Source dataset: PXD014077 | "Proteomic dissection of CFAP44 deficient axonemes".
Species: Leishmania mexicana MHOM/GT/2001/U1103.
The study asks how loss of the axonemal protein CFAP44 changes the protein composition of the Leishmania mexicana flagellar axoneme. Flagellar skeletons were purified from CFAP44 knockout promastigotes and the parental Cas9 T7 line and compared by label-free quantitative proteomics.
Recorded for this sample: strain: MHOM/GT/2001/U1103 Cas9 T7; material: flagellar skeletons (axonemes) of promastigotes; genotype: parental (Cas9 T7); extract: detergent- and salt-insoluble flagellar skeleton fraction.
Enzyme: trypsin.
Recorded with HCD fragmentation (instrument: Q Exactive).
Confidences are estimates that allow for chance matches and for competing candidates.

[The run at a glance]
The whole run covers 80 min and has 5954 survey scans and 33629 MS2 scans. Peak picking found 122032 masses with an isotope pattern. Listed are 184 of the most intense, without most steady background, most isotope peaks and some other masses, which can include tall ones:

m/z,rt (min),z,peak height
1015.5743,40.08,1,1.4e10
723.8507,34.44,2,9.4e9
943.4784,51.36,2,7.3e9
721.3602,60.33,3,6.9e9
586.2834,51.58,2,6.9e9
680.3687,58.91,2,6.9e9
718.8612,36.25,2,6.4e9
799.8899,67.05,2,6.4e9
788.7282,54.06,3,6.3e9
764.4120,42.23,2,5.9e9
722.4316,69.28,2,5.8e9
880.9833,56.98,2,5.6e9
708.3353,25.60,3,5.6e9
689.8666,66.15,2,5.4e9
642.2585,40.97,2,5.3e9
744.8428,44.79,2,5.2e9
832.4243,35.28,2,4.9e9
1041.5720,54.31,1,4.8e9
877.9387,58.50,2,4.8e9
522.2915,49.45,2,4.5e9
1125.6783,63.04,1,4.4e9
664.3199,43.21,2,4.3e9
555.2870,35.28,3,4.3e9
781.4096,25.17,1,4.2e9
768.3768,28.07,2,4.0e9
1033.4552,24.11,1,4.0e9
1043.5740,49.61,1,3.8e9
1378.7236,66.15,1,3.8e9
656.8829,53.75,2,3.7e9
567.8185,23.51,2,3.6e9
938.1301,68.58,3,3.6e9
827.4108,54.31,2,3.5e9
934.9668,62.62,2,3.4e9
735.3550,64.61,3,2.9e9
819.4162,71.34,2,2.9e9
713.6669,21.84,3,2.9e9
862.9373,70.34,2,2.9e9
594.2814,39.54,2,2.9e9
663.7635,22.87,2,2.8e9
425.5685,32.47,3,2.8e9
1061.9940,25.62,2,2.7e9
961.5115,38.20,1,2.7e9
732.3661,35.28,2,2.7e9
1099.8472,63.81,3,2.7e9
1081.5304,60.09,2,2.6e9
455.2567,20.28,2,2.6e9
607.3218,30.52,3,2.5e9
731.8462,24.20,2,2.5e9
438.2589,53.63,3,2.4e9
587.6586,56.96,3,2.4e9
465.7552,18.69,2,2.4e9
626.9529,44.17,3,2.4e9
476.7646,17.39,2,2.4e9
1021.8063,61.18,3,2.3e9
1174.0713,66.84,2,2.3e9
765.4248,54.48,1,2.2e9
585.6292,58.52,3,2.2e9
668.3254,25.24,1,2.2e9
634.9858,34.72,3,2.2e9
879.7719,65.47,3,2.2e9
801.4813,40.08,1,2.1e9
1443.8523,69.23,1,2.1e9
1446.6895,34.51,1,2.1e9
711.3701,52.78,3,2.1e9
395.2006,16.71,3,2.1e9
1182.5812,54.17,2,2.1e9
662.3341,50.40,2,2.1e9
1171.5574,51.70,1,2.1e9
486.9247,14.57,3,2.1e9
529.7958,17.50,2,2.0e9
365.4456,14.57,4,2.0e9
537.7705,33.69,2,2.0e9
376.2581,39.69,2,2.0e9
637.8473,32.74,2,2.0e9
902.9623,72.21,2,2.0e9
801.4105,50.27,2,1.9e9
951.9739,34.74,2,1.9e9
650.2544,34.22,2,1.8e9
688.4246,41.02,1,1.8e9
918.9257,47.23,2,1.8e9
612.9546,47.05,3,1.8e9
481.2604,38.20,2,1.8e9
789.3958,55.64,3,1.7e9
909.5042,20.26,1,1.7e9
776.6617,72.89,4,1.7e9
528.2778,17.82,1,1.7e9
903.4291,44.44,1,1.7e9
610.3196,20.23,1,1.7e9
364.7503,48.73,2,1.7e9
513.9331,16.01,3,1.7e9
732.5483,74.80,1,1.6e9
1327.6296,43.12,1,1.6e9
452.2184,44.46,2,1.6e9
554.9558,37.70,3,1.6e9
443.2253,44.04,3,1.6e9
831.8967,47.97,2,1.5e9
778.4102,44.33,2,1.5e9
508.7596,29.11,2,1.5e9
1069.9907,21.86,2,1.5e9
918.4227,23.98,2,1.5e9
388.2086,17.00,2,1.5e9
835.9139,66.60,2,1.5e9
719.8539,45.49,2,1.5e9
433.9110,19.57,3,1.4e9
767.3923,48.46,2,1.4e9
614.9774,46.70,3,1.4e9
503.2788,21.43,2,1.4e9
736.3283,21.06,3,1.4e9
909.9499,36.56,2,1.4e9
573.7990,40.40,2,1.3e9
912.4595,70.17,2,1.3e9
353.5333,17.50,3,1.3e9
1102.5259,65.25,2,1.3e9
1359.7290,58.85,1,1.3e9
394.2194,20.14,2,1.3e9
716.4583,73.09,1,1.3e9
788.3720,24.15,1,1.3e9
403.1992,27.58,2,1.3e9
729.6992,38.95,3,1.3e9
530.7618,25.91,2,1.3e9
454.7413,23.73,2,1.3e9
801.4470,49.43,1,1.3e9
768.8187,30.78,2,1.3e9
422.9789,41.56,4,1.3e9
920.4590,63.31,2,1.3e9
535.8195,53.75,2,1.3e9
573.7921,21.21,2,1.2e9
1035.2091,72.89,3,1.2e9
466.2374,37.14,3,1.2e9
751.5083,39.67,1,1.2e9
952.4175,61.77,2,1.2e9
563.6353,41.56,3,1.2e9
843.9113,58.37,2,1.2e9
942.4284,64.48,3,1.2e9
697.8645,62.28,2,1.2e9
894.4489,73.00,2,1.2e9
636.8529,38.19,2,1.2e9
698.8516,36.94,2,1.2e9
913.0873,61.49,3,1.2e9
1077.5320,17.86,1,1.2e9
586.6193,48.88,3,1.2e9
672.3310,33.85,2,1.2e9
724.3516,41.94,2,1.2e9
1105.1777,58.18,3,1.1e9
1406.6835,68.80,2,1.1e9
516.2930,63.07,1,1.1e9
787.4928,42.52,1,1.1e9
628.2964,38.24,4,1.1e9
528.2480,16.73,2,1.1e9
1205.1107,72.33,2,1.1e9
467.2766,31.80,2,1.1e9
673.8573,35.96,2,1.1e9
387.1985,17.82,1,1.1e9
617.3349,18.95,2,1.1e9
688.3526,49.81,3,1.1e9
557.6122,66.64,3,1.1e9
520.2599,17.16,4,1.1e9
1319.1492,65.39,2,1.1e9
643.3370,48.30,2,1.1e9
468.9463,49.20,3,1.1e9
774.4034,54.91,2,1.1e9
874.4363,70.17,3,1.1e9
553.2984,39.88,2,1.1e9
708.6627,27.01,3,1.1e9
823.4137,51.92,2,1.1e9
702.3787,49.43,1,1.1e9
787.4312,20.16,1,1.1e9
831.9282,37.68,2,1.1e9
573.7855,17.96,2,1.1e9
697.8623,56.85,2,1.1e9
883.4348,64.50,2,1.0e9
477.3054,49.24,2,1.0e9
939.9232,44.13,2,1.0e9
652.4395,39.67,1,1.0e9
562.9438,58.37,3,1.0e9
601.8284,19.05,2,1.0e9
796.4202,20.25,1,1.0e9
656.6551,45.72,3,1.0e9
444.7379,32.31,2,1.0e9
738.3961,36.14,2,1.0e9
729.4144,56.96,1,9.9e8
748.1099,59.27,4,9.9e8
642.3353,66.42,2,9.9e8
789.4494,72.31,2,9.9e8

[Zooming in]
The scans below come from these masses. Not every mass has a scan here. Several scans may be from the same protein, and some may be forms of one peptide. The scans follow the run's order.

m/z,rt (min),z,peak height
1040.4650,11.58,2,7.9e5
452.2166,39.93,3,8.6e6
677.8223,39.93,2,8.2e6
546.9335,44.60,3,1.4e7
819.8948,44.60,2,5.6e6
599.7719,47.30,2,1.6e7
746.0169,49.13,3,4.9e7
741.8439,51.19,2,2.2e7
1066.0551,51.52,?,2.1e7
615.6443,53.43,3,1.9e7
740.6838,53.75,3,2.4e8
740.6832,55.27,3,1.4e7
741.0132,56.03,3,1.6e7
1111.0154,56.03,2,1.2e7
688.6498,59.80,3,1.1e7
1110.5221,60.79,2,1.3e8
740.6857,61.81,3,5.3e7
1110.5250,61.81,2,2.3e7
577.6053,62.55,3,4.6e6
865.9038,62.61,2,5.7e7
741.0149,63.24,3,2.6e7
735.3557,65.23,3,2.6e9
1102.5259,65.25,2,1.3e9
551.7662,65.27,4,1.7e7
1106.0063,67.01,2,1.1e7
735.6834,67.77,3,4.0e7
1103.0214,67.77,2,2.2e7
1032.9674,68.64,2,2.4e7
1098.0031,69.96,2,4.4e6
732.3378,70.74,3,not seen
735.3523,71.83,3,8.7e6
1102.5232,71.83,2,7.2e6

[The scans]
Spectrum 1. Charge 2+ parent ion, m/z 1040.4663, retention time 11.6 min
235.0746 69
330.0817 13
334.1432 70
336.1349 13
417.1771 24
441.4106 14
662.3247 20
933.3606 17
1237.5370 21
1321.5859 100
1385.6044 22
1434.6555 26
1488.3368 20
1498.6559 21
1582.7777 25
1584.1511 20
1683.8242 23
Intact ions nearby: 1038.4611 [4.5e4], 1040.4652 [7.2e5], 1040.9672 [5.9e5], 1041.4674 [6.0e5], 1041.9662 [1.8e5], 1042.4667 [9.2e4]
Marked peaks: {"1385.6044": "y11", "1498.6559": "y12", "235.0746": "b2", "334.1432": "b3", "662.3247": "y5-CH4SO", "417.1771": "b4-H2O"}
Leading candidate: M(ox)SVTFIGNNTC(cam)IQEM(ox)FR [90%]

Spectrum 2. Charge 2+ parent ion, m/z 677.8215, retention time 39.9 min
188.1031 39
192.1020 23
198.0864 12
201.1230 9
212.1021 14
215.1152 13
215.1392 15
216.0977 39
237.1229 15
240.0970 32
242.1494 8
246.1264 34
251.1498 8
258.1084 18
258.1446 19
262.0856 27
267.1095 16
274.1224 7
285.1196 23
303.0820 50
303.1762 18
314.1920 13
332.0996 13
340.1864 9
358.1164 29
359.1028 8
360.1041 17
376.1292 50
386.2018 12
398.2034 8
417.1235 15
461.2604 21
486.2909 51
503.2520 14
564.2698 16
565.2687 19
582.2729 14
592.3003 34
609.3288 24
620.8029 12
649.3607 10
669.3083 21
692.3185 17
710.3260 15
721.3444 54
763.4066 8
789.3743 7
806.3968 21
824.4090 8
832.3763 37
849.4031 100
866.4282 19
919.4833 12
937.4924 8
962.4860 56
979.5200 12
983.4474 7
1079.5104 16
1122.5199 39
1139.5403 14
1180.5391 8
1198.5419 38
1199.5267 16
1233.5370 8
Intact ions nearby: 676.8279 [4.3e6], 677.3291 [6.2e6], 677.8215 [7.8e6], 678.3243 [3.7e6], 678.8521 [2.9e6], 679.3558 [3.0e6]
Marked peaks: {"609.3288": "y4", "866.4282": "y6", "979.5200": "y7", "1139.5403": "y8", "620.8029": "y9^2", "216.0977": "b2", "376.1292": "b3", "1180.5391": "b9", "314.1920": "y2-NH3", "461.2604": "y3-NH3", "592.3003": "y4-NH3", "721.3444": "y5-NH3", "849.4031": "y6-NH3", "962.4860": "y7-NH3", "1122.5199": "y8-NH3", "198.0864": "b2-H2O", "358.1164": "b3-H2O", "359.1028": "b3-NH3", "188.1031": "a2", "669.3083": "parent-NH3^2", "240.0970": "internal-QE-H2O", "242.1494": "internal-IQ", "246.1264": "internal-C(cam)I-CO", "258.1084": "internal-QE", "262.0856": "internal-TC(cam)", "274.1224": "internal-C(cam)I"}
Leading candidate: NTC(cam)IQEMFRR [99%]

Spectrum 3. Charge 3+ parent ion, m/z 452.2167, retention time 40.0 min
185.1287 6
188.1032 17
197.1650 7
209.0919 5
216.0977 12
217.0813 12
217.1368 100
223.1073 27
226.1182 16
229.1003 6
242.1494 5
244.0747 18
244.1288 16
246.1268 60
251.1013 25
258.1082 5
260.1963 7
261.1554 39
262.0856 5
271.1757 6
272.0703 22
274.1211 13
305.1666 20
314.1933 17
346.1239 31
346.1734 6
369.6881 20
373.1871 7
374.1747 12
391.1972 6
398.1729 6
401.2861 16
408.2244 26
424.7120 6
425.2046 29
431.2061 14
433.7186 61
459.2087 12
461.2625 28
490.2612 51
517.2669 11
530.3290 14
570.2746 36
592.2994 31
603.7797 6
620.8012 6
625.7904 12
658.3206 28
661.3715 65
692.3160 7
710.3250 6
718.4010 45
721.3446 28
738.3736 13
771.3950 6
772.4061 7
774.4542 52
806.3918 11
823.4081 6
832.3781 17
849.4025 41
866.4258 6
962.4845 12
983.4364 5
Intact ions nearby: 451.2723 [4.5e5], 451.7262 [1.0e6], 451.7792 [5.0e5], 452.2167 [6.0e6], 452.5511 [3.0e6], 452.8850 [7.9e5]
Same neutral mass as scan 2, at another charge and at about the same time. Shared peaks include scan 2's b2, y6 and y9^2.
Marked peaks: {"305.1666": "y4^2", "738.3736": "y5", "369.6881": "y5^2", "866.4258": "y6", "433.7186": "y6^2", "490.2612": "y7^2", "570.2746": "y8^2", "620.8012": "y9^2", "216.0977": "b2", "314.1933": "y2-NH3", "461.2625": "y3-NH3", "592.2994": "y4-NH3", "721.3446": "y5-NH3", "849.4025": "y6-NH3", "424.7120": "y6-H2O^2", "425.2046": "y6-NH3^2", "962.4845": "y7-NH3", "188.1032": "a2"}
Leading candidate: NTC(cam)IQEMFRR [99%]

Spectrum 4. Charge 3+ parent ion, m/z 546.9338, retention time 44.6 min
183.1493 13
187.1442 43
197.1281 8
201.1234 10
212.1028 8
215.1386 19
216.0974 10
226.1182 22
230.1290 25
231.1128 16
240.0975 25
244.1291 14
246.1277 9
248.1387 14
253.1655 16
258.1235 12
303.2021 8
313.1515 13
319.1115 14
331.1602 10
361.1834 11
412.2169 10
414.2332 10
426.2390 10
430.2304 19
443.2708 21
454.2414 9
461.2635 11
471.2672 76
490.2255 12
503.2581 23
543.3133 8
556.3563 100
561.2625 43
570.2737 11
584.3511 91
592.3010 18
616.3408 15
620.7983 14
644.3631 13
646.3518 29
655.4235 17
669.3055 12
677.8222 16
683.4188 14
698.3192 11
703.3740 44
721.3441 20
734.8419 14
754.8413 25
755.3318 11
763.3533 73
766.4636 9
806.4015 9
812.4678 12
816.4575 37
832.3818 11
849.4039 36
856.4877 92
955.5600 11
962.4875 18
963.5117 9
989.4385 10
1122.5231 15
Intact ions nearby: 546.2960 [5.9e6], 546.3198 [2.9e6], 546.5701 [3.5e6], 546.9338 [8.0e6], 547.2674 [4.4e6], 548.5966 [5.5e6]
Marked peaks: {"570.2737": "y8^2", "620.7983": "y9^2", "677.8222": "y10^2", "734.8419": "y11^2", "763.3533": "y12^2", "461.2635": "y3-NH3", "592.3010": "y4-NH3", "721.3441": "y5-NH3", "849.4039": "y6-NH3", "962.4875": "y7-NH3", "1122.5231": "y8-NH3", "669.3055": "y10-NH3^2", "754.8413": "y12-NH3^2"}
Leading candidate: IGNNTC(cam)IQEMFRR [90%]

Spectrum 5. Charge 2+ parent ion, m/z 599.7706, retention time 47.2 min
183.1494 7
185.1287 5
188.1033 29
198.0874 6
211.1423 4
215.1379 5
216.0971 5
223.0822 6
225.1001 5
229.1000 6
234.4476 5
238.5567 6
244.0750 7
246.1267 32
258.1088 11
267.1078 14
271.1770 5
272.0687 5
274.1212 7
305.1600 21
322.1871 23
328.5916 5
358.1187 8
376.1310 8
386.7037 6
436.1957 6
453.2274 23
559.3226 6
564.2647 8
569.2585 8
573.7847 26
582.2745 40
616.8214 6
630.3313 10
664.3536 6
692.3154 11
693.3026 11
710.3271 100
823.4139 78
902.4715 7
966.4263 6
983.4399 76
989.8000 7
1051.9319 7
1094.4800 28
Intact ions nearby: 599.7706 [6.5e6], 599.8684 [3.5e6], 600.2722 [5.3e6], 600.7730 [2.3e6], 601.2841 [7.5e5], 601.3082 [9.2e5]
Relative to scan 3, the neutral mass is about 156.10 Da lighter. Recurring here: that scan's b2. Moved by the same mass: scan 3's y5 to 582.2745 (y4 here), y6 to 710.3271 (y5 here).
Marked peaks: {"322.1871": "y2", "453.2274": "y3", "582.2745": "y4", "710.3271": "y5", "823.4139": "y6", "983.4399": "y7", "216.0971": "b2", "376.1310": "b3", "305.1600": "y2-NH3", "436.1957": "y3-NH3", "564.2647": "y4-H2O", "692.3154": "y5-H2O", "693.3026": "y5-NH3", "966.4263": "y7-NH3", "198.0874": "b2-H2O", "358.1187": "b3-H2O", "188.1033": "a2", "246.1267": "internal-C(cam)I-CO", "258.1088": "internal-QE", "274.1212": "internal-C(cam)I"}
Leading candidate: NTC(cam)IQEMFR [99%]

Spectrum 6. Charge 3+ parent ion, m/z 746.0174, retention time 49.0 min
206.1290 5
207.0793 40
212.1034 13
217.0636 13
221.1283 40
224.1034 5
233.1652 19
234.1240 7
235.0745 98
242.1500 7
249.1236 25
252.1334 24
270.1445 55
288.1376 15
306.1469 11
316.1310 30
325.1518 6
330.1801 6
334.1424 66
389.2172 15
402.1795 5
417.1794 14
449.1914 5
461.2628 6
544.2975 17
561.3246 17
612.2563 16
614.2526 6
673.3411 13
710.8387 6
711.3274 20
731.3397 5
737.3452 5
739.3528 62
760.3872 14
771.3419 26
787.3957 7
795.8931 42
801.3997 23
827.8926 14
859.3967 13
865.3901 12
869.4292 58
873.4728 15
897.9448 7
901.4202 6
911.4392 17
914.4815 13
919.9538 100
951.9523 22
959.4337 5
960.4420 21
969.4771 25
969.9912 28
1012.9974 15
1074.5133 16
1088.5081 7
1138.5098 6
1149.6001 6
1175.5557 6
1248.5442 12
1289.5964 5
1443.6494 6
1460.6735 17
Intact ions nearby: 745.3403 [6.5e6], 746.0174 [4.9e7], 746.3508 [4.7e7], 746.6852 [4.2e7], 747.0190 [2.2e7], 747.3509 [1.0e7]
Marked peaks: {"771.3419": "y12^2", "827.8926": "y13^2", "901.4202": "y14^2", "951.9523": "y15^2", "235.0745": "b2", "334.1424": "b3", "461.2628": "y3-NH3", "561.3246": "y4-CH4SO", "737.3452": "y5-NH3", "865.3901": "y6-NH3", "1138.5098": "y8-NH3", "739.3528": "y12-CH4SO^2", "795.8931": "y13-CH4SO^2", "869.4292": "y14-CH4SO^2", "919.9538": "y15-CH4SO^2", "217.0636": "b2-H2O", "270.1445": "b3-CH4SO", "316.1310": "b3-H2O", "417.1794": "b4-H2O", "207.0793": "a2", "306.1469": "a3", "402.1795": "internal-C(cam)IQ"}
Leading candidate: M(ox)SVTFIGNNTC(cam)IQEM(ox)FRR [90%]

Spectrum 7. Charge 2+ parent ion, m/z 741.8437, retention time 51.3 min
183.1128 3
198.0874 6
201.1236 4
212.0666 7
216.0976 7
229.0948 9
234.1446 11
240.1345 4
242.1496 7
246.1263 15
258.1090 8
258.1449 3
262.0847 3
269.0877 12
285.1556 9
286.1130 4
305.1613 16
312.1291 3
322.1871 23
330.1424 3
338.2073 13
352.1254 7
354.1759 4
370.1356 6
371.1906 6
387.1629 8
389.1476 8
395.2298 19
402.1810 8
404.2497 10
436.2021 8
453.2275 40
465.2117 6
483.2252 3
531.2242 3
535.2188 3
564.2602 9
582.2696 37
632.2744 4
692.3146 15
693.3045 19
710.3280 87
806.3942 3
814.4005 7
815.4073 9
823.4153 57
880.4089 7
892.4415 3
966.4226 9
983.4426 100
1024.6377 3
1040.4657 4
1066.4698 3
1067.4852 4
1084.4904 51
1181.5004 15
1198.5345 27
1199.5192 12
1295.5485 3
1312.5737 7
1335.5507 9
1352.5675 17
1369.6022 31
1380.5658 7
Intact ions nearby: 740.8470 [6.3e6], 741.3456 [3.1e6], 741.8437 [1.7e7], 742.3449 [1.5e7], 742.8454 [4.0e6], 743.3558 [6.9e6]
Against scan 5, the neutral mass is about 284.15 Da heavier. Shared peaks include scan 5's y2, y3, y4, y5, y6 and y7.
Marked peaks: {"322.1871": "y2", "453.2275": "y3", "582.2696": "y4", "710.3280": "y5", "823.4153": "y6", "983.4426": "y7", "1084.4904": "y8", "1198.5345": "y9", "1312.5737": "y10", "1369.6022": "y11", "285.1556": "b3", "305.1613": "y2-NH3", "436.2021": "y3-NH3", "564.2602": "y4-H2O", "692.3146": "y5-H2O", "693.3045": "y5-NH3", "966.4226": "y7-NH3", "1181.5004": "y9-NH3", "1295.5485": "y10-NH3", "1352.5675": "y11-NH3", "198.0874": "internal-NT-H2O", "216.0976": "internal-NT", "229.0948": "internal-NN", "242.1496": "internal-IQ", "258.1090": "internal-QE", "262.0847": "internal-TC(cam)", "286.1130": "internal-GNN", "312.1291": "internal-NNT-H2O", "330.1424": "internal-NNT", "371.1906": "internal-IQE", "387.1629": "internal-GNNT", "389.1476": "internal-QEM", "402.1810": "internal-C(cam)IQ", "531.2242": "internal-C(cam)IQE"}
Leading candidate: IGNNTC(cam)IQEMFR [99%]

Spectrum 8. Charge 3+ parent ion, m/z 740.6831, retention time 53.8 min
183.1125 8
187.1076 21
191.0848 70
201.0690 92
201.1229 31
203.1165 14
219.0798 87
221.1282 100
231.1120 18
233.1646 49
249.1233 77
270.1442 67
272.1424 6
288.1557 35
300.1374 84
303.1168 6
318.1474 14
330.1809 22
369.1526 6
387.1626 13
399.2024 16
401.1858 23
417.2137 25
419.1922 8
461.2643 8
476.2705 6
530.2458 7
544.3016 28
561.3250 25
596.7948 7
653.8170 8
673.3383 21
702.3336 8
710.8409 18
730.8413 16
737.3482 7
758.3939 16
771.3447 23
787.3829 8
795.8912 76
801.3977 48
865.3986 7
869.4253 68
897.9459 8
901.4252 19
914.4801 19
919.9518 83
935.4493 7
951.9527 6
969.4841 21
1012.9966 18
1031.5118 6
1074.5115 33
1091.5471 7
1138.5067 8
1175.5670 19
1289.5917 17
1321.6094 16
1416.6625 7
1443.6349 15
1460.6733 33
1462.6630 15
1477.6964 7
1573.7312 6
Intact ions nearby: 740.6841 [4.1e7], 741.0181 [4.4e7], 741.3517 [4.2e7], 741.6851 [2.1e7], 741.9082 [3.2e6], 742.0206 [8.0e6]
Against scan 6, this peptide measures about 16.00 Da lighter. The peaks in common include scan 6's y12^2, y14^2 and y15^2. Shifted by that mass: that scan's b3 to 318.1474.
Marked peaks: {"771.3447": "y12^2", "901.4252": "y14^2", "951.9527": "y15^2", "219.0798": "b2", "318.1474": "b3", "419.1922": "b4", "461.2643": "y3-NH3", "561.3250": "y4-CH4SO", "737.3482": "y5-NH3", "865.3986": "y6-NH3", "1138.5067": "y8-NH3", "1477.6964": "y12-CH4SO", "869.4253": "y14-CH4SO^2", "919.9518": "y15-CH4SO^2", "201.0690": "b2-H2O", "300.1374": "b3-H2O", "401.1858": "b4-H2O", "1321.6094": "b12-NH3", "191.0848": "a2", "270.1442": "internal-SVT-H2O", "288.1557": "internal-SVT", "387.1626": "internal-GNNT"}
Leading candidate: MSVTFIGNNTC(cam)IQEM(ox)FRR [60%]

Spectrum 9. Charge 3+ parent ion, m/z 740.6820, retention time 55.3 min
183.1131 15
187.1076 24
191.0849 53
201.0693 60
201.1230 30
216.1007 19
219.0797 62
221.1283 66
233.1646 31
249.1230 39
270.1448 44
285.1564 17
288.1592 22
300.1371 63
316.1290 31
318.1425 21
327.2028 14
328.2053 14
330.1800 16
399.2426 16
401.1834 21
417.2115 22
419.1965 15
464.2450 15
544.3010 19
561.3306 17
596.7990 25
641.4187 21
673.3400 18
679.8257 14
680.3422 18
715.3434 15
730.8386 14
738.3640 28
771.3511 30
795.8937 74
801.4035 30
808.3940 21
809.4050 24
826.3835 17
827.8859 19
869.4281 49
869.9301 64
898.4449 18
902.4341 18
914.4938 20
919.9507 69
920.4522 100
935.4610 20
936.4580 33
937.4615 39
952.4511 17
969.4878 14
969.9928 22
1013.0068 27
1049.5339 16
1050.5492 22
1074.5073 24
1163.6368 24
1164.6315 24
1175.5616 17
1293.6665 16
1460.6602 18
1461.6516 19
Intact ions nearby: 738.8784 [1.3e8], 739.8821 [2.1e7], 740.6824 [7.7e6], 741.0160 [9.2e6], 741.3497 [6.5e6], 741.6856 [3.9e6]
Marked peaks: {"771.3511": "y12^2", "827.8859": "y13^2", "219.0797": "b2", "419.1965": "b4", "795.8937": "y13-CH4SO^2", "201.0693": "b2-H2O", "300.1371": "b3-H2O", "401.1834": "b4-H2O", "191.0849": "a2"}
Leading candidate: MSVTFIGNNTC(cam)IQEM(ox)FRR [90%]

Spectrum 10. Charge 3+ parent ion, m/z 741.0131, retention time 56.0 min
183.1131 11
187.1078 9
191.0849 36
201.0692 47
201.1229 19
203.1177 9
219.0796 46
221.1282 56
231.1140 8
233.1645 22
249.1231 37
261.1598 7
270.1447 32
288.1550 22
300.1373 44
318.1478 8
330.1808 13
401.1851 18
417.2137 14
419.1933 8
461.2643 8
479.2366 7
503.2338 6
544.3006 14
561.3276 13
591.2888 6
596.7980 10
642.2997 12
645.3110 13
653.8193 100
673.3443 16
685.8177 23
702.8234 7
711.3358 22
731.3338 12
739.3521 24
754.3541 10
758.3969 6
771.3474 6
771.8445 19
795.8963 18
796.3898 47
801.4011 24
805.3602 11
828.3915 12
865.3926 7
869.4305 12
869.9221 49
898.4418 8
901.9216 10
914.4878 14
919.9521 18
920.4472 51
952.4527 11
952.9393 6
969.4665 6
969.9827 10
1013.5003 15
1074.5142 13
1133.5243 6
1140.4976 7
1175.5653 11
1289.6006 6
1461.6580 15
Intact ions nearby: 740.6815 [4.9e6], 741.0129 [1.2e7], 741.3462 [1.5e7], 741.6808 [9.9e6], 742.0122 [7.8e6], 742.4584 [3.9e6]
Compared with scan 9, this peptide measures about 0.99 Da heavier. Shared peaks include scan 9's b2 and b4. Shifted by that mass, divided by the ion's charge: that scan's y12^2 to 771.8445, y13^2 to 828.3915.
Marked peaks: {"754.3541": "y5", "685.8177": "y10^2", "771.8445": "y12^2", "828.3915": "y13^2", "901.9216": "y14^2", "952.4527": "y15^2", "219.0796": "b2", "318.1478": "b3", "419.1933": "b4", "461.2643": "y3-NH3", "561.3276": "y4-CH4SO", "865.3926": "y6-NH3", "653.8193": "y10-CH4SO^2", "796.3898": "y13-CH4SO^2", "869.9221": "y14-CH4SO^2", "920.4472": "y15-CH4SO^2", "201.0692": "b2-H2O", "300.1373": "b3-H2O", "401.1851": "b4-H2O", "191.0849": "a2", "270.1447": "internal-SVT-H2O", "288.1550": "internal-SVT"}
Leading candidate: MSVTFIGN(deam)NTC(cam)IQEM(ox)FRR [85%]

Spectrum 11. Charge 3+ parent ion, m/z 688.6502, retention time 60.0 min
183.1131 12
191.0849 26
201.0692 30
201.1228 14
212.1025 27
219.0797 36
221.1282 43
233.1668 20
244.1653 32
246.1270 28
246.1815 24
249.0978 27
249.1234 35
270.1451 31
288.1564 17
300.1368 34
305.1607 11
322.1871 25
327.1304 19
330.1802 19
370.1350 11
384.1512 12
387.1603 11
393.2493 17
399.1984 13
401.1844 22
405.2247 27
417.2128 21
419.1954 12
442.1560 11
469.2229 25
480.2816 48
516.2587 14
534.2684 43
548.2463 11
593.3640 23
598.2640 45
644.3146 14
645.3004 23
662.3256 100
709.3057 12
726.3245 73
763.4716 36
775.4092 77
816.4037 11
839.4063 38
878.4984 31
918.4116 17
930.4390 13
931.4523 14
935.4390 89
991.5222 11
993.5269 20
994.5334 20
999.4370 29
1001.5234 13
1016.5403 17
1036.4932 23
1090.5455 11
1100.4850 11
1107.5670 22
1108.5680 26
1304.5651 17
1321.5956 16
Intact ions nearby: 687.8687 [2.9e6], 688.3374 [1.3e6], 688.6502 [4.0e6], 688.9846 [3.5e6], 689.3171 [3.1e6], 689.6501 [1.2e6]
Marked peaks: {"322.1871": "y2", "469.2229": "y3", "598.2640": "y4", "726.3245": "y5", "839.4063": "y6", "999.4370": "y7", "1100.4850": "y8", "219.0797": "b2", "419.1954": "b4", "305.1607": "y2-NH3", "405.2247": "y3-CH4SO", "534.2684": "y4-CH4SO", "662.3256": "y5-CH4SO", "775.4092": "y6-CH4SO", "935.4390": "y7-CH4SO", "1036.4932": "y8-CH4SO", "201.0692": "b2-H2O", "300.1368": "b3-H2O", "401.1844": "b4-H2O", "1321.5956": "b12-NH3", "191.0849": "a2", "270.1451": "internal-SVT-H2O", "288.1564": "internal-SVT", "387.1603": "internal-GNNT", "399.1984": "internal-IGNN"}
Leading candidate: MSVTFIGNNTC(cam)IQEM(ox)FR [99%]

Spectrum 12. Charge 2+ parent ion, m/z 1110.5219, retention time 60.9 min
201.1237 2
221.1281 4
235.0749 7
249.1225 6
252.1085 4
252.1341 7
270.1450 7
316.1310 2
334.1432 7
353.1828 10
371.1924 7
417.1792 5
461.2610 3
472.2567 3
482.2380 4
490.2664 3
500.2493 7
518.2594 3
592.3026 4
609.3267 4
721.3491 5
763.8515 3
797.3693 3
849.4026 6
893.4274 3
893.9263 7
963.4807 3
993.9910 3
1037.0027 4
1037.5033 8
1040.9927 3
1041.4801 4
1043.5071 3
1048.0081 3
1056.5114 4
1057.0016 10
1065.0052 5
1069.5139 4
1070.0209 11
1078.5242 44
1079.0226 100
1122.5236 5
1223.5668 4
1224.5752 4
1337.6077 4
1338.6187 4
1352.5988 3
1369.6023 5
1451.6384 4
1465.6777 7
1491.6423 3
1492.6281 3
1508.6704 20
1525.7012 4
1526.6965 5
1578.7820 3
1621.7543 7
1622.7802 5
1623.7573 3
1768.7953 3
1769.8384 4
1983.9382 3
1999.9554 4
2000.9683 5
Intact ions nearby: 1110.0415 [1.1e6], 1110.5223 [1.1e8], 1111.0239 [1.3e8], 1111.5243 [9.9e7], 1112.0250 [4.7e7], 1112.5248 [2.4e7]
Against scan 6, the neutral mass is about 16.00 Da lighter. Recurring here: that scan's b2 and b3. Moved by the same mass, divided by the ion's charge: scan 6's y14^2 to 893.4274.
Marked peaks: {"609.3267": "y4", "1525.7012": "y12", "893.4274": "y14^2", "1037.0027": "y17^2", "235.0749": "b2", "334.1432": "b3", "461.2610": "y3-NH3", "592.3026": "y4-NH3", "721.3491": "y5-NH3", "849.4026": "y6-NH3", "1122.5236": "y8-NH3", "1223.5668": "y9-NH3", "1451.6384": "y11-NH3", "1508.6704": "y12-NH3", "1621.7543": "y13-NH3", "270.1450": "b3-CH4SO", "316.1310": "b3-H2O", "371.1924": "b4-CH4SO", "417.1792": "b4-H2O", "518.2594": "b5-CH4SO", "1078.5242": "parent-CH4SO^2", "1037.5033": "y17^2 M+1", "1079.0226": "parent-CH4SO^2 M+1", "1224.5752": "y9-NH3 M+1", "1526.6965": "y12 M+1"}
Leading candidate: M(ox)SVTFIGNNTC(cam)IQEMFRR [90%]

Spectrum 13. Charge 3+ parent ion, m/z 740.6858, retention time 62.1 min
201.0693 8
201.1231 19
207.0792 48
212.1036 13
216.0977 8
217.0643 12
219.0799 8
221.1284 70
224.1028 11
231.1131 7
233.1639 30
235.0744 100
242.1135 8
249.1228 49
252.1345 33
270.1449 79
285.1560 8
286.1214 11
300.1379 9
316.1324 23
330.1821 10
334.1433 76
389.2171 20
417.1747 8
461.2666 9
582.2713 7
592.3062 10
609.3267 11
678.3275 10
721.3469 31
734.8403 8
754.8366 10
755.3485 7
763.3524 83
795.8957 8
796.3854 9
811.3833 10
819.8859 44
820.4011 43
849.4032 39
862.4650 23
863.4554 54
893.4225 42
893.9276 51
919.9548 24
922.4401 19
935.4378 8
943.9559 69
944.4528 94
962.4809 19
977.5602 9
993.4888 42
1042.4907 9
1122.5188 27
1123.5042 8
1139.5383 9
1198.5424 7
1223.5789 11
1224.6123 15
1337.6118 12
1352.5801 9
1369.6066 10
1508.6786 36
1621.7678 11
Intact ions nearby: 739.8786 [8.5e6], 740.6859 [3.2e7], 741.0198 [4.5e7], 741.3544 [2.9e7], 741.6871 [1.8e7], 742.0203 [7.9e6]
The same neutral mass as scan 12, in a different charge state. The peaks in common include scan 12's b2, b3, y4 and y14^2.
Marked peaks: {"609.3267": "y4", "1139.5383": "y8", "734.8403": "y11^2", "763.3524": "y12^2", "819.8859": "y13^2", "893.4225": "y14^2", "943.9559": "y15^2", "993.4888": "y16^2", "235.0744": "b2", "334.1433": "b3", "461.2666": "y3-NH3", "592.3062": "y4-NH3", "721.3469": "y5-NH3", "849.4032": "y6-NH3", "962.4809": "y7-NH3", "1122.5188": "y8-NH3", "1223.5789": "y9-NH3", "1508.6786": "y12-NH3", "754.8366": "y12-NH3^2", "1621.7678": "y13-NH3", "811.3833": "y13-NH3^2", "935.4378": "y15-NH3^2", "217.0643": "b2-H2O", "270.1449": "b3-CH4SO", "316.1324": "b3-H2O", "417.1747": "b4-H2O", "207.0792": "a2", "201.1231": "internal-VT", "216.0977": "internal-NT", "221.1284": "internal-TF-CO", "231.1131": "internal-TF-H2O", "249.1228": "internal-TF", "285.1560": "internal-IGN", "893.9276": "y14^2 M+1", "944.4528": "y15^2 M+1"}
Leading candidate: M(ox)SVTFIGNNTC(cam)IQEMFRR [90%]

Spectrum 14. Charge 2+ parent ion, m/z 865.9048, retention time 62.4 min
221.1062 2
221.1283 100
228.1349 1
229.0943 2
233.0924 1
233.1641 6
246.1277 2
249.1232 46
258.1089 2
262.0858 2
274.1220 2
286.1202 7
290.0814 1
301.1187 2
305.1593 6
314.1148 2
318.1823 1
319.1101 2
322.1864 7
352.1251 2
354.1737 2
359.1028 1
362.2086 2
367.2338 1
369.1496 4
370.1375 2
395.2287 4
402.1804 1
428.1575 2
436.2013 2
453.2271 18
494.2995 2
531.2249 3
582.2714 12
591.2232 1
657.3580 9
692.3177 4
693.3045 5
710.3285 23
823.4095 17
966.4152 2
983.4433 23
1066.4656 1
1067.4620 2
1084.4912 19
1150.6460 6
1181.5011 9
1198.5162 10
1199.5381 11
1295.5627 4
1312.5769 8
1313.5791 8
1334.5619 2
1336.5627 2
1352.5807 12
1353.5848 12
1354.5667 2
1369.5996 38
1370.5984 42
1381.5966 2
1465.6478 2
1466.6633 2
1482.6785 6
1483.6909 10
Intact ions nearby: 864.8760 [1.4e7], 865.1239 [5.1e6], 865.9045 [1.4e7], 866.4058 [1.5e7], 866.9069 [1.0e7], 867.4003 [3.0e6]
Compared with scan 7, this peptide measures about 248.12 Da heavier. The peaks in common include that scan's y3, y4, y5, y6, y7, y8, y10 and y11.
Marked peaks: {"322.1864": "y2", "453.2271": "y3", "582.2714": "y4", "710.3285": "y5", "823.4095": "y6", "983.4433": "y7", "1084.4912": "y8", "1312.5769": "y10", "1369.5996": "y11", "1482.6785": "y12", "249.1232": "b2", "362.2086": "b3", "305.1593": "y2-NH3", "436.2013": "y3-NH3", "692.3177": "y5-H2O", "693.3045": "y5-NH3", "966.4152": "y7-NH3", "1067.4620": "y8-NH3", "1181.5011": "y9-NH3", "1352.5807": "y11-NH3", "1465.6478": "y12-NH3", "221.1283": "a2", "229.0943": "internal-NN", "246.1277": "internal-C(cam)I-CO", "258.1089": "internal-QE", "262.0858": "internal-TC(cam)", "274.1220": "internal-C(cam)I", "318.1823": "internal-FIG", "402.1804": "internal-C(cam)IQ", "531.2249": "internal-C(cam)IQE", "1313.5791": "y10 M+1", "1353.5848": "y11-NH3 M+1", "1370.5984": "y11 M+1", "1466.6633": "y12-NH3 M+1", "1483.6909": "y12 M+1"}
Leading candidate: TFIGNNTC(cam)IQEMFR [99%]

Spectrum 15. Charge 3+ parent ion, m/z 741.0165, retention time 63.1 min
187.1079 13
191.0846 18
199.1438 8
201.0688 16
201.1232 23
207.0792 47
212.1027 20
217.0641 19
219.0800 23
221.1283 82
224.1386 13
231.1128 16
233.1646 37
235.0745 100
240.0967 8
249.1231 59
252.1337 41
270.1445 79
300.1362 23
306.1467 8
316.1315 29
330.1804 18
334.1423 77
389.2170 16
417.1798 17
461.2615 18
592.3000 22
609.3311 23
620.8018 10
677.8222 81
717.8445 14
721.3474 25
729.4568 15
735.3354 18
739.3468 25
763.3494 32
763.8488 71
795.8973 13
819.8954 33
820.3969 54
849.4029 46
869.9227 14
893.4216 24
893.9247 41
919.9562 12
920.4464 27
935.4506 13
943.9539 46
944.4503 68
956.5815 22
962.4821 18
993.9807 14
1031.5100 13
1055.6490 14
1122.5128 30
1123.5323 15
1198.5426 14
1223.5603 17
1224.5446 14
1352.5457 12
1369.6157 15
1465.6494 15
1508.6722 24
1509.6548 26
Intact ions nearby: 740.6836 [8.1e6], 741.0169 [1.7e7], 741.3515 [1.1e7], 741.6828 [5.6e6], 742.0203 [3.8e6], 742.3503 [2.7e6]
Against scan 13, this peptide measures about 0.99 Da heavier. Recurring here: that scan's b2, b3 and y4. Moved by the same mass, divided by the ion's charge: scan 13's y11^2 to 735.3354, y12^2 to 763.8488, y13^2 to 820.3969, y14^2 to 893.9247, y15^2 to 944.4503.
Marked peaks: {"609.3311": "y4", "620.8018": "y9^2", "677.8222": "y10^2", "735.3354": "y11^2", "763.8488": "y12^2", "820.3969": "y13^2", "893.9247": "y14^2", "944.4503": "y15^2", "993.9807": "y16^2", "235.0745": "b2", "334.1423": "b3", "461.2615": "y3-NH3", "592.3000": "y4-NH3", "721.3474": "y5-NH3", "849.4029": "y6-NH3", "962.4821": "y7-NH3", "1122.5128": "y8-NH3", "1223.5603": "y9-NH3", "1508.6722": "y12-H2O", "1509.6548": "y12-NH3", "935.4506": "y15-H2O^2", "217.0641": "b2-H2O", "270.1445": "b3-CH4SO", "316.1315": "b3-H2O", "417.1798": "b4-H2O", "1465.6494": "b13-H2O", "207.0792": "a2", "306.1467": "a3", "187.1079": "internal-SV", "201.1232": "internal-VT", "221.1283": "internal-TF-CO", "231.1128": "internal-TF-H2O", "249.1231": "internal-TF"}
Leading candidate: M(ox)SVTFIGN(deam)NTC(cam)IQEMFRR [95%]

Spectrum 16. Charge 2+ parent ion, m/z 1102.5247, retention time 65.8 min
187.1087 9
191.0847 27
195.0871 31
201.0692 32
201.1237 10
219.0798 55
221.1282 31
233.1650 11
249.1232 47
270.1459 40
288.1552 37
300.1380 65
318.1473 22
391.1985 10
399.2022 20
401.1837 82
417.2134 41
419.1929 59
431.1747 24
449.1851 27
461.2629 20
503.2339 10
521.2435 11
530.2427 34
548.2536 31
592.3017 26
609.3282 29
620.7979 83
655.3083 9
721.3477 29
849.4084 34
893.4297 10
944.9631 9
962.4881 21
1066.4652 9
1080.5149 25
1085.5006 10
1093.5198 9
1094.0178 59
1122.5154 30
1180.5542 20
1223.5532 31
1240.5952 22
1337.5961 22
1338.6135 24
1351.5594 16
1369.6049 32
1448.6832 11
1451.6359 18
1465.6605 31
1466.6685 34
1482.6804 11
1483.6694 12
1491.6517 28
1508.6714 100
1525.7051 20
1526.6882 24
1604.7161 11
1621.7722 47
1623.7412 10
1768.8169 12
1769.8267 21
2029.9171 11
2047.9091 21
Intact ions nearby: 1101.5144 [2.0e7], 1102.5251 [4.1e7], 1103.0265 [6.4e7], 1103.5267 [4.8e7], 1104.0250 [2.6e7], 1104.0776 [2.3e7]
Against scan 12, this peptide measures about 15.99 Da lighter. Recurring here: that scan's y4, y12 and y14^2. Moved by the same mass: scan 12's b2 to 219.0798, b3 to 318.1473.
Marked peaks: {"609.3282": "y4", "1240.5952": "y9", "620.7979": "y9^2", "1525.7051": "y12", "893.4297": "y14^2", "219.0798": "b2", "318.1473": "b3", "419.1929": "b4", "1338.6135": "b12", "1466.6685": "b13", "2029.9171": "b17", "461.2629": "y3-NH3", "592.3017": "y4-NH3", "721.3477": "y5-NH3", "849.4084": "y6-NH3", "962.4881": "y7-NH3", "1122.5154": "y8-NH3", "1223.5532": "y9-NH3", "1337.5961": "y10-NH3", "1451.6359": "y11-NH3", "1508.6714": "y12-NH3", "1621.7722": "y13-NH3", "1768.8169": "y14-NH3", "201.0692": "b2-H2O", "300.1380": "b3-H2O", "401.1837": "b4-H2O", "548.2536": "b5-H2O", "1448.6832": "b13-H2O", "191.0847": "a2", "391.1985": "a4", "1093.5198": "parent-H2O^2", "1094.0178": "parent-NH3^2", "187.1087": "internal-SV", "201.1237": "internal-VT", "221.1282": "internal-TF-CO", "249.1232": "internal-TF", "270.1459": "internal-SVT-H2O", "288.1552": "internal-SVT", "1769.8267": "y14-NH3 M+1"}
Leading candidate: MSVTFIGNNTC(cam)IQEMFRR [99%]

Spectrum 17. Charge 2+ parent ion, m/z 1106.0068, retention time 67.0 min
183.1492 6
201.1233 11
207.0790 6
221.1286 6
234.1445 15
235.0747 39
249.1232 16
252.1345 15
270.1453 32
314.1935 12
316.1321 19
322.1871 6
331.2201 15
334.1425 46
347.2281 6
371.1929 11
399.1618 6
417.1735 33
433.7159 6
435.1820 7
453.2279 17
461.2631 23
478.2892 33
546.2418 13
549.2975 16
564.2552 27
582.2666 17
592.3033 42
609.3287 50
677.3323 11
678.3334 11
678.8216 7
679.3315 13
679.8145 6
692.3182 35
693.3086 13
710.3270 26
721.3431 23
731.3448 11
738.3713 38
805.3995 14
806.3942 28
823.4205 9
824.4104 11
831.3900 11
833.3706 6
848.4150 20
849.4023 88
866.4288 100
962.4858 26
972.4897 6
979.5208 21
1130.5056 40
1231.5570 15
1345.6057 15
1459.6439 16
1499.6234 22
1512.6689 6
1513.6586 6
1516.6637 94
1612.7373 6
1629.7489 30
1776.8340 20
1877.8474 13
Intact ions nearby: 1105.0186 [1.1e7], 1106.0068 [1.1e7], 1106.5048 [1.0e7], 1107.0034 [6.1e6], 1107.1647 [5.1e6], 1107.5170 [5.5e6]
Against scan 12, the neutral mass is about 9.03 Da lighter. Shared peaks include scan 12's b2, b3 and y4. Moved by the same mass: that scan's y12 to 1516.6637.
Marked peaks: {"331.2201": "y2", "478.2892": "y3", "609.3287": "y4", "738.3713": "y5", "866.4288": "y6", "979.5208": "y7", "1130.5056": "y8", "1231.5570": "y9", "1345.6057": "y10", "1459.6439": "y11", "1516.6637": "y12", "1629.7489": "y13", "235.0747": "b2", "334.1425": "b3", "314.1935": "y2-NH3", "461.2631": "y3-NH3", "592.3033": "y4-NH3", "721.3431": "y5-NH3", "848.4150": "y6-H2O", "849.4023": "y6-NH3", "962.4858": "y7-NH3", "270.1453": "b3-CH4SO", "316.1321": "b3-H2O", "371.1929": "b4-CH4SO", "677.3323": "b6-H2O", "207.0790": "a2", "201.1233": "internal-VT", "221.1286": "internal-TF-CO", "249.1232": "internal-TF"}
Leading candidate: M(ox)SVTFIGNNTC(triox)IQEMFRR [90%]

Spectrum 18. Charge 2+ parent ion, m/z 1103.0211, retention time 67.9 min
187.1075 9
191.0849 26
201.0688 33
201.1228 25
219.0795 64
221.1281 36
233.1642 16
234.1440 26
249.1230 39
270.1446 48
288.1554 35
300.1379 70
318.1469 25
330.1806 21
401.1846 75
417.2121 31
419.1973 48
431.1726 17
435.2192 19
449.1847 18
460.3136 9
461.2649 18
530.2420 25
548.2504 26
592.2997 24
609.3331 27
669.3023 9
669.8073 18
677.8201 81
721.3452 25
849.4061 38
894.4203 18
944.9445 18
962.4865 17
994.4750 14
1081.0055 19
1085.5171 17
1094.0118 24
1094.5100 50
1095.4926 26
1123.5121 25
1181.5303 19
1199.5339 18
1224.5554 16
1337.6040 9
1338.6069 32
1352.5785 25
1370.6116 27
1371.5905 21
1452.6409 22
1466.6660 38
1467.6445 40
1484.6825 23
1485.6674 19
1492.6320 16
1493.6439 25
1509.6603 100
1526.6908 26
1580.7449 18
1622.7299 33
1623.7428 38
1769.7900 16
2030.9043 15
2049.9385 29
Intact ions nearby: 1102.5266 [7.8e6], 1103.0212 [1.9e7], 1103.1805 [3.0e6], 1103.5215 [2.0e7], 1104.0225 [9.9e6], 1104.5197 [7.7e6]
Relative to scan 16, this peptide measures about 0.99 Da heavier. The peaks in common include scan 16's b2, b3, b4 and y4. Moved by the same mass: scan 16's b13 to 1467.6445, b17 to 2030.9043, y12 to 1526.6908.
Marked peaks: {"609.3331": "y4", "677.8201": "y10^2", "1526.6908": "y12", "219.0795": "b2", "318.1469": "b3", "419.1973": "b4", "1467.6445": "b13", "2030.9043": "b17", "461.2649": "y3-NH3", "592.2997": "y4-NH3", "721.3452": "y5-NH3", "849.4061": "y6-NH3", "962.4865": "y7-NH3", "1337.6040": "y10-NH3", "669.3023": "y10-NH3^2", "1452.6409": "y11-NH3", "1509.6603": "y12-NH3", "1622.7299": "y13-NH3", "1769.7900": "y14-NH3", "201.0688": "b2-H2O", "300.1379": "b3-H2O", "401.1846": "b4-H2O", "548.2504": "b5-H2O", "191.0849": "a2", "1094.0118": "parent-H2O^2", "1094.5100": "parent-NH3^2", "187.1075": "internal-SV", "201.1228": "internal-VT", "221.1281": "internal-TF-CO", "249.1230": "internal-TF", "270.1446": "internal-SVT-H2O", "288.1554": "internal-SVT", "435.2192": "internal-MFR", "1623.7428": "y13-NH3 M+1"}
Leading candidate: MSVTFIGN(deam)NTC(cam)IQEMFRR [90%]

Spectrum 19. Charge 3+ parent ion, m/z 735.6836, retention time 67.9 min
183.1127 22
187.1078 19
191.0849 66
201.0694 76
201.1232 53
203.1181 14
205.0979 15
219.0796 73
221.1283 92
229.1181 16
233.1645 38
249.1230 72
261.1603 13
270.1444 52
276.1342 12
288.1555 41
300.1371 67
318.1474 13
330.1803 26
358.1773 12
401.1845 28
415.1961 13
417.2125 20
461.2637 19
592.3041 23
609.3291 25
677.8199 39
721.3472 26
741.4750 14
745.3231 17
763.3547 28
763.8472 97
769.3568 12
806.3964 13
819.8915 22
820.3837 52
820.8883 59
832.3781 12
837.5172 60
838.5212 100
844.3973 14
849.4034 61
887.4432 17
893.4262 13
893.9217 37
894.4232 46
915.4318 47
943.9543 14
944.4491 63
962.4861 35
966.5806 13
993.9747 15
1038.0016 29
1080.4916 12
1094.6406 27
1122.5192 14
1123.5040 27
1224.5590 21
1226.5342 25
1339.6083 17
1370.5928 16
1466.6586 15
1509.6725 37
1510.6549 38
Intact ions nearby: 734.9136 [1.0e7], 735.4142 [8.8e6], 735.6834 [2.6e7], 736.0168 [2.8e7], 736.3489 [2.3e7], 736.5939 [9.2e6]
Same neutral mass as scan 18, at another charge and at about the same time. The peaks in common include scan 18's b2, b3, y4 and y10^2.
Marked peaks: {"609.3291": "y4", "677.8199": "y10^2", "763.8472": "y12^2", "820.3837": "y13^2", "893.9217": "y14^2", "944.4491": "y15^2", "993.9747": "y16^2", "219.0796": "b2", "318.1474": "b3", "1226.5342": "b11", "1339.6083": "b12", "461.2637": "y3-NH3", "592.3041": "y4-NH3", "721.3472": "y5-NH3", "849.4034": "y6-NH3", "962.4861": "y7-NH3", "1122.5192": "y8-NH3", "1509.6725": "y12-NH3", "201.0694": "b2-H2O", "300.1371": "b3-H2O", "401.1845": "b4-H2O", "191.0849": "a2", "183.1127": "internal-VT-H2O", "187.1078": "internal-SV", "201.1232": "internal-VT", "221.1283": "internal-TF-CO", "233.1645": "internal-FI-CO", "249.1230": "internal-TF", "261.1603": "internal-FI", "270.1444": "internal-SVT-H2O", "288.1555": "internal-SVT", "820.8883": "y13^2 M+1", "894.4232": "y14^2 M+1"}
Leading candidate: MSVTFIGN(deam)NTC(cam)IQEMFRR [95%]

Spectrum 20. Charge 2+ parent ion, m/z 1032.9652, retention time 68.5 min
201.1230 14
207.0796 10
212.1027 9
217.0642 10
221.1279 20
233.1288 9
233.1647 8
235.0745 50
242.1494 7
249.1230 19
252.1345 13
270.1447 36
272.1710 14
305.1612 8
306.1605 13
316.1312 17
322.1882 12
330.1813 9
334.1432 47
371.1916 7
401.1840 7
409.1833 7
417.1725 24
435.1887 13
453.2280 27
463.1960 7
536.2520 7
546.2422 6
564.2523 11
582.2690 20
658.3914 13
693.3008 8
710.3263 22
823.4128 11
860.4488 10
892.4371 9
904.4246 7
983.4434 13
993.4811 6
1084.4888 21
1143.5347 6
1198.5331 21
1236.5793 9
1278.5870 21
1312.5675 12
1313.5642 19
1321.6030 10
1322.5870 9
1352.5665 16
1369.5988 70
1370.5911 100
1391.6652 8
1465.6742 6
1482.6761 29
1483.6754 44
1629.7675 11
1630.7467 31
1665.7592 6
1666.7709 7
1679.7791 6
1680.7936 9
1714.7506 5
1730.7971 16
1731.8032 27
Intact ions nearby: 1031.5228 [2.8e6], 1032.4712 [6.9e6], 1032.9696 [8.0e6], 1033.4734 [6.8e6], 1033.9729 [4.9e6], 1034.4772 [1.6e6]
Against scan 1, the neutral mass is about 15.00 Da lighter. The peaks in common include scan 1's b2 and b3. Moved by the same mass: that scan's y11 to 1370.5911.
Marked peaks: {"322.1882": "y2", "453.2280": "y3", "710.3263": "y5", "823.4128": "y6", "983.4434": "y7", "1084.4888": "y8", "1198.5331": "y9", "1313.5642": "y10", "1370.5911": "y11", "1630.7467": "y13", "1731.8032": "y14", "235.0745": "b2", "334.1432": "b3", "435.1887": "b4", "582.2690": "b5", "1483.6754": "b13", "305.1612": "y2-NH3", "693.3008": "y5-NH3", "1352.5665": "y11-H2O", "1714.7506": "y14-NH3", "217.0642": "b2-H2O", "270.1447": "b3-CH4SO", "316.1312": "b3-H2O", "371.1916": "b4-CH4SO", "564.2523": "b5-H2O", "207.0796": "a2", "201.1230": "internal-VT", "221.1279": "internal-TF-CO", "242.1494": "internal-IQ", "249.1230": "internal-TF"}
Leading candidate: M(ox)SVTFIGN(deam)NTC(cam)IQEMFR [85%]; alternatively M(ox)SVTFIGNNTC(cam)IQEMFR isolated at M+1 [10%]

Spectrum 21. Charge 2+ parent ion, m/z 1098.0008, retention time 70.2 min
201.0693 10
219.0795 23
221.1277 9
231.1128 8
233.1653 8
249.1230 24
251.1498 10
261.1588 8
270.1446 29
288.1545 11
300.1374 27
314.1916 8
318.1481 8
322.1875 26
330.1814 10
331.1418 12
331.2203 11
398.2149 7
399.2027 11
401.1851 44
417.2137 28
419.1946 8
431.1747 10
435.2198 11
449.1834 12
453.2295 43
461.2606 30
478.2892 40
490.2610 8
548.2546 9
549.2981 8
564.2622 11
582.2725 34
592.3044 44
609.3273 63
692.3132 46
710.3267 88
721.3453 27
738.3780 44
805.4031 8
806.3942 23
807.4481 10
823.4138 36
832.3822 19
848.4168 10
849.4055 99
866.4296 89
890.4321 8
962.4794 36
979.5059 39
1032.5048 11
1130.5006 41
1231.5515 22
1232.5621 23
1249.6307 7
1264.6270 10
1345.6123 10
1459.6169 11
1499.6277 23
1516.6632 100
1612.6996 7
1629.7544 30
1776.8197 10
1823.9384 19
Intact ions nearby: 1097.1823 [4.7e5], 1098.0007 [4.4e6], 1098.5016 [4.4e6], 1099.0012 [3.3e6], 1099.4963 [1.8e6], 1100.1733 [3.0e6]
Compared with scan 16, this peptide measures about 9.05 Da lighter. Shared peaks include scan 16's b2, b3, b4 and y4. Shifted by that mass: scan 16's y9 to 1231.5515, y12 to 1516.6632.
Marked peaks: {"331.2203": "y2", "478.2892": "y3", "609.3273": "y4", "738.3780": "y5", "866.4296": "y6", "979.5059": "y7", "1130.5006": "y8", "1231.5515": "y9", "1345.6123": "y10", "1459.6169": "y11", "1516.6632": "y12", "1629.7544": "y13", "1776.8197": "y14", "219.0795": "b2", "318.1481": "b3", "419.1946": "b4", "314.1916": "y2-NH3", "461.2606": "y3-NH3", "592.3044": "y4-NH3", "721.3453": "y5-NH3", "848.4168": "y6-H2O", "849.4055": "y6-NH3", "962.4794": "y7-NH3", "1499.6277": "y12-NH3", "1612.6996": "y13-NH3", "201.0693": "b2-H2O", "300.1374": "b3-H2O", "401.1851": "b4-H2O", "548.2546": "b5-H2O", "221.1277": "internal-TF-CO", "231.1128": "internal-TF-H2O", "233.1653": "internal-FI-CO", "249.1230": "internal-TF", "261.1588": "internal-FI", "270.1446": "internal-SVT-H2O", "288.1545": "internal-SVT", "435.2198": "internal-MFR", "564.2622": "internal-EMFR", "1232.5621": "y9 M+1"}
Leading candidate: MSVTFIGNNTC(triox)IQEMFRR [90%]

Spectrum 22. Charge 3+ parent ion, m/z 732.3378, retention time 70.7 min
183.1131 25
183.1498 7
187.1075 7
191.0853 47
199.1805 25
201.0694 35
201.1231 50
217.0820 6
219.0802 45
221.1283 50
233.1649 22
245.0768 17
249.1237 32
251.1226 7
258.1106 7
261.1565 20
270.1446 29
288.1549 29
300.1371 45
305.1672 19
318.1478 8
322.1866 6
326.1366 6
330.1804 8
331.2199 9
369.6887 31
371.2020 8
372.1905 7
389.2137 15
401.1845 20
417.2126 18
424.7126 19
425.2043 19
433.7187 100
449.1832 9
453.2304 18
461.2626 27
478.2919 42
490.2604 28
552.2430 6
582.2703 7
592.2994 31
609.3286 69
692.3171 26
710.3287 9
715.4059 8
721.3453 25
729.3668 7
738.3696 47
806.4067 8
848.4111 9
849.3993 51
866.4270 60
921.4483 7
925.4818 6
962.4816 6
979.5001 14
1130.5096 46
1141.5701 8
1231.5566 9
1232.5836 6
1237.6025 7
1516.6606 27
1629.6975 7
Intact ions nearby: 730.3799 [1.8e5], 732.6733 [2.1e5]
The same neutral mass as scan 21, at another charge. Shared peaks include scan 21's y2, y3, y4, y5, y6, y8, y9 and y12.
Marked peaks: {"331.2199": "y2", "478.2919": "y3", "609.3286": "y4", "305.1672": "y4^2", "738.3696": "y5", "369.6887": "y5^2", "866.4270": "y6", "433.7187": "y6^2", "490.2604": "y7^2", "1130.5096": "y8", "1231.5566": "y9", "1516.6606": "y12", "219.0802": "b2", "318.1478": "b3", "461.2626": "y3-NH3", "592.2994": "y4-NH3", "721.3453": "y5-NH3", "848.4111": "y6-H2O", "849.3993": "y6-NH3", "424.7126": "y6-H2O^2", "425.2043": "y6-NH3^2", "962.4816": "y7-NH3", "201.0694": "b2-H2O", "300.1371": "b3-H2O", "401.1845": "b4-H2O", "191.0853": "a2", "183.1131": "internal-VT-H2O", "187.1075": "internal-SV", "201.1231": "internal-VT", "221.1283": "internal-TF-CO", "249.1237": "internal-TF", "258.1106": "internal-QE", "270.1446": "internal-SVT-H2O", "288.1549": "internal-SVT"}
Leading candidate: MSVTFIGNNTC(triox)IQEMFRR [90%]

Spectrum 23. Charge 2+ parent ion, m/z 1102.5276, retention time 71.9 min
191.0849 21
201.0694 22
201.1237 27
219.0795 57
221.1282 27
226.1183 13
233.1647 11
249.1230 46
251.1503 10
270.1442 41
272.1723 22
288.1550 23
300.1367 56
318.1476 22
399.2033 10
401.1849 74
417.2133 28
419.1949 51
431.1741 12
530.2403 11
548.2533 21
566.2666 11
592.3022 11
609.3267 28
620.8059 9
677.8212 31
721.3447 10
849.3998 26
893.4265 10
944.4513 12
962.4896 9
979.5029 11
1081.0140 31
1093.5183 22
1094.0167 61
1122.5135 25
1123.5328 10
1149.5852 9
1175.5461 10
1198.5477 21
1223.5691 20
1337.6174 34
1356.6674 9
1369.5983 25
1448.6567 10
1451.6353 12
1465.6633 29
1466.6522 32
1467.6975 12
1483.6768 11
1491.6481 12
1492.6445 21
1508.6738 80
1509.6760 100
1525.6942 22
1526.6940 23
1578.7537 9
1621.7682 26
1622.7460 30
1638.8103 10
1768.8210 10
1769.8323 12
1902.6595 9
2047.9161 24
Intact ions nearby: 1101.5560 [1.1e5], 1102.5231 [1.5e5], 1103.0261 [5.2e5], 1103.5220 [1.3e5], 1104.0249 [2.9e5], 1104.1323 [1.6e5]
Same precursor as scan 16, but 6 min later. Recurring here: scan 16's b2, b3, b4, y4, y9^2, y12 and y14^2.
Marked peaks: {"609.3267": "y4", "979.5029": "y7", "620.8059": "y9^2", "677.8212": "y10^2", "1525.6942": "y12", "893.4265": "y14^2", "219.0795": "b2", "318.1476": "b3", "419.1949": "b4", "566.2666": "b5", "592.3022": "y4-NH3", "721.3447": "y5-NH3", "849.3998": "y6-NH3", "962.4896": "y7-NH3", "1122.5135": "y8-NH3", "1223.5691": "y9-NH3", "1337.6174": "y10-NH3", "1451.6353": "y11-NH3", "1508.6738": "y12-NH3", "1621.7682": "y13-NH3", "1768.8210": "y14-NH3", "201.0694": "b2-H2O", "300.1367": "b3-H2O", "401.1849": "b4-H2O", "548.2533": "b5-H2O", "1448.6567": "b13-H2O", "191.0849": "a2", "1093.5183": "parent-H2O^2", "1094.0167": "parent-NH3^2", "201.1237": "internal-VT", "221.1282": "internal-TF-CO", "249.1230": "internal-TF", "270.1442": "internal-SVT-H2O", "288.1550": "internal-SVT", "1509.6760": "y12-NH3 M+1", "1526.6940": "y12 M+1", "1769.8323": "y14-NH3 M+1"}
Leading candidate: MSVTFIGNNTC(cam)IQEMFRR [99%]

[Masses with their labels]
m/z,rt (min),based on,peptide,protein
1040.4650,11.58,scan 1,M(ox)SVTFIGNNTC(cam)IQEM(ox)FR,Tubulin beta chain (E9B3R4)
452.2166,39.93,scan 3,NTC(cam)IQEMFRR,Tubulin beta chain (E9B3R4)
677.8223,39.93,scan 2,NTC(cam)IQEMFRR,Tubulin beta chain (E9B3R4)
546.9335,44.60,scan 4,IGNNTC(cam)IQEMFRR,Tubulin beta chain (E9B3R4)
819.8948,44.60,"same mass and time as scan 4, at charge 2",IGNNTC(cam)IQEMFRR,Tubulin beta chain (E9B3R4)
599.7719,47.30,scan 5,NTC(cam)IQEMFR,Tubulin beta chain (E9B3R4)
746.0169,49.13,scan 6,M(ox)SVTFIGNNTC(cam)IQEM(ox)FRR,Tubulin beta chain (E9B3R4)
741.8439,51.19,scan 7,IGNNTC(cam)IQEMFR,Tubulin beta chain (E9B3R4)
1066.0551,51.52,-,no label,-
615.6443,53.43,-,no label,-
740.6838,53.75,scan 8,MSVTFIGNNTC(cam)IQEM(ox)FRR (uncertain),"Tubulin beta chain (E9B3R4), if the peptide is right"
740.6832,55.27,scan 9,MSVTFIGNNTC(cam)IQEM(ox)FRR,Tubulin beta chain (E9B3R4)
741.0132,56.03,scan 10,MSVTFIGN(deam)NTC(cam)IQEM(ox)FRR,Tubulin beta chain (E9B3R4)
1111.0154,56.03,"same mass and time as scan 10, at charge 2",MSVTFIGN(deam)NTC(cam)IQEM(ox)FRR,Tubulin beta chain (E9B3R4)
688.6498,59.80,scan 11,MSVTFIGNNTC(cam)IQEM(ox)FR,Tubulin beta chain (E9B3R4)
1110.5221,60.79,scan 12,M(ox)SVTFIGNNTC(cam)IQEMFRR,Tubulin beta chain (E9B3R4)
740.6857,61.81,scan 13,M(ox)SVTFIGNNTC(cam)IQEMFRR,Tubulin beta chain (E9B3R4)
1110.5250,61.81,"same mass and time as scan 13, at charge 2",M(ox)SVTFIGNNTC(cam)IQEMFRR,Tubulin beta chain (E9B3R4)
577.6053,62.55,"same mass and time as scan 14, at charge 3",TFIGNNTC(cam)IQEMFR,Tubulin beta chain (E9B3R4)
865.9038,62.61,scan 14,TFIGNNTC(cam)IQEMFR,Tubulin beta chain (E9B3R4)
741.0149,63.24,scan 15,M(ox)SVTFIGN(deam)NTC(cam)IQEMFRR,Tubulin beta chain (E9B3R4)
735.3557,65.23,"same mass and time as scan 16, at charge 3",MSVTFIGNNTC(cam)IQEMFRR,Tubulin beta chain (E9B3R4)
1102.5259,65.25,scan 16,MSVTFIGNNTC(cam)IQEMFRR,Tubulin beta chain (E9B3R4)
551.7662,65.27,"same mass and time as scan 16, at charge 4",MSVTFIGNNTC(cam)IQEMFRR,Tubulin beta chain (E9B3R4)
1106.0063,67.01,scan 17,M(ox)SVTFIGNNTC(triox)IQEMFRR,Tubulin beta chain (E9B3R4)
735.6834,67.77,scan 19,MSVTFIGN(deam)NTC(cam)IQEMFRR,Tubulin beta chain (E9B3R4)
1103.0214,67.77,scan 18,MSVTFIGN(deam)NTC(cam)IQEMFRR,Tubulin beta chain (E9B3R4)
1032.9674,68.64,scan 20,M(ox)SVTFIGN(deam)NTC(cam)IQEMFR,Tubulin beta chain (E9B3R4)
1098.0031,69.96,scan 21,MSVTFIGNNTC(triox)IQEMFRR,Tubulin beta chain (E9B3R4)
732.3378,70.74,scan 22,MSVTFIGNNTC(triox)IQEMFRR,Tubulin beta chain (E9B3R4)
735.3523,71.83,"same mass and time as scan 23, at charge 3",MSVTFIGNNTC(cam)IQEMFRR,Tubulin beta chain (E9B3R4)
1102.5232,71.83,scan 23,MSVTFIGNNTC(cam)IQEMFRR,Tubulin beta chain (E9B3R4)

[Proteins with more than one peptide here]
- Scans 1, 2, 3, 4, 5, 6, 7, 9, 10, 11, 12, 13, 14, 15, 16, 17, 18, 19, 20, 21, 22 and 23: 7 peptides of Tubulin beta chain (LMXM_32_0794, E9B3R4). These scans cover residues 413-430 of its 493 residues. Scan 8 may belong here too.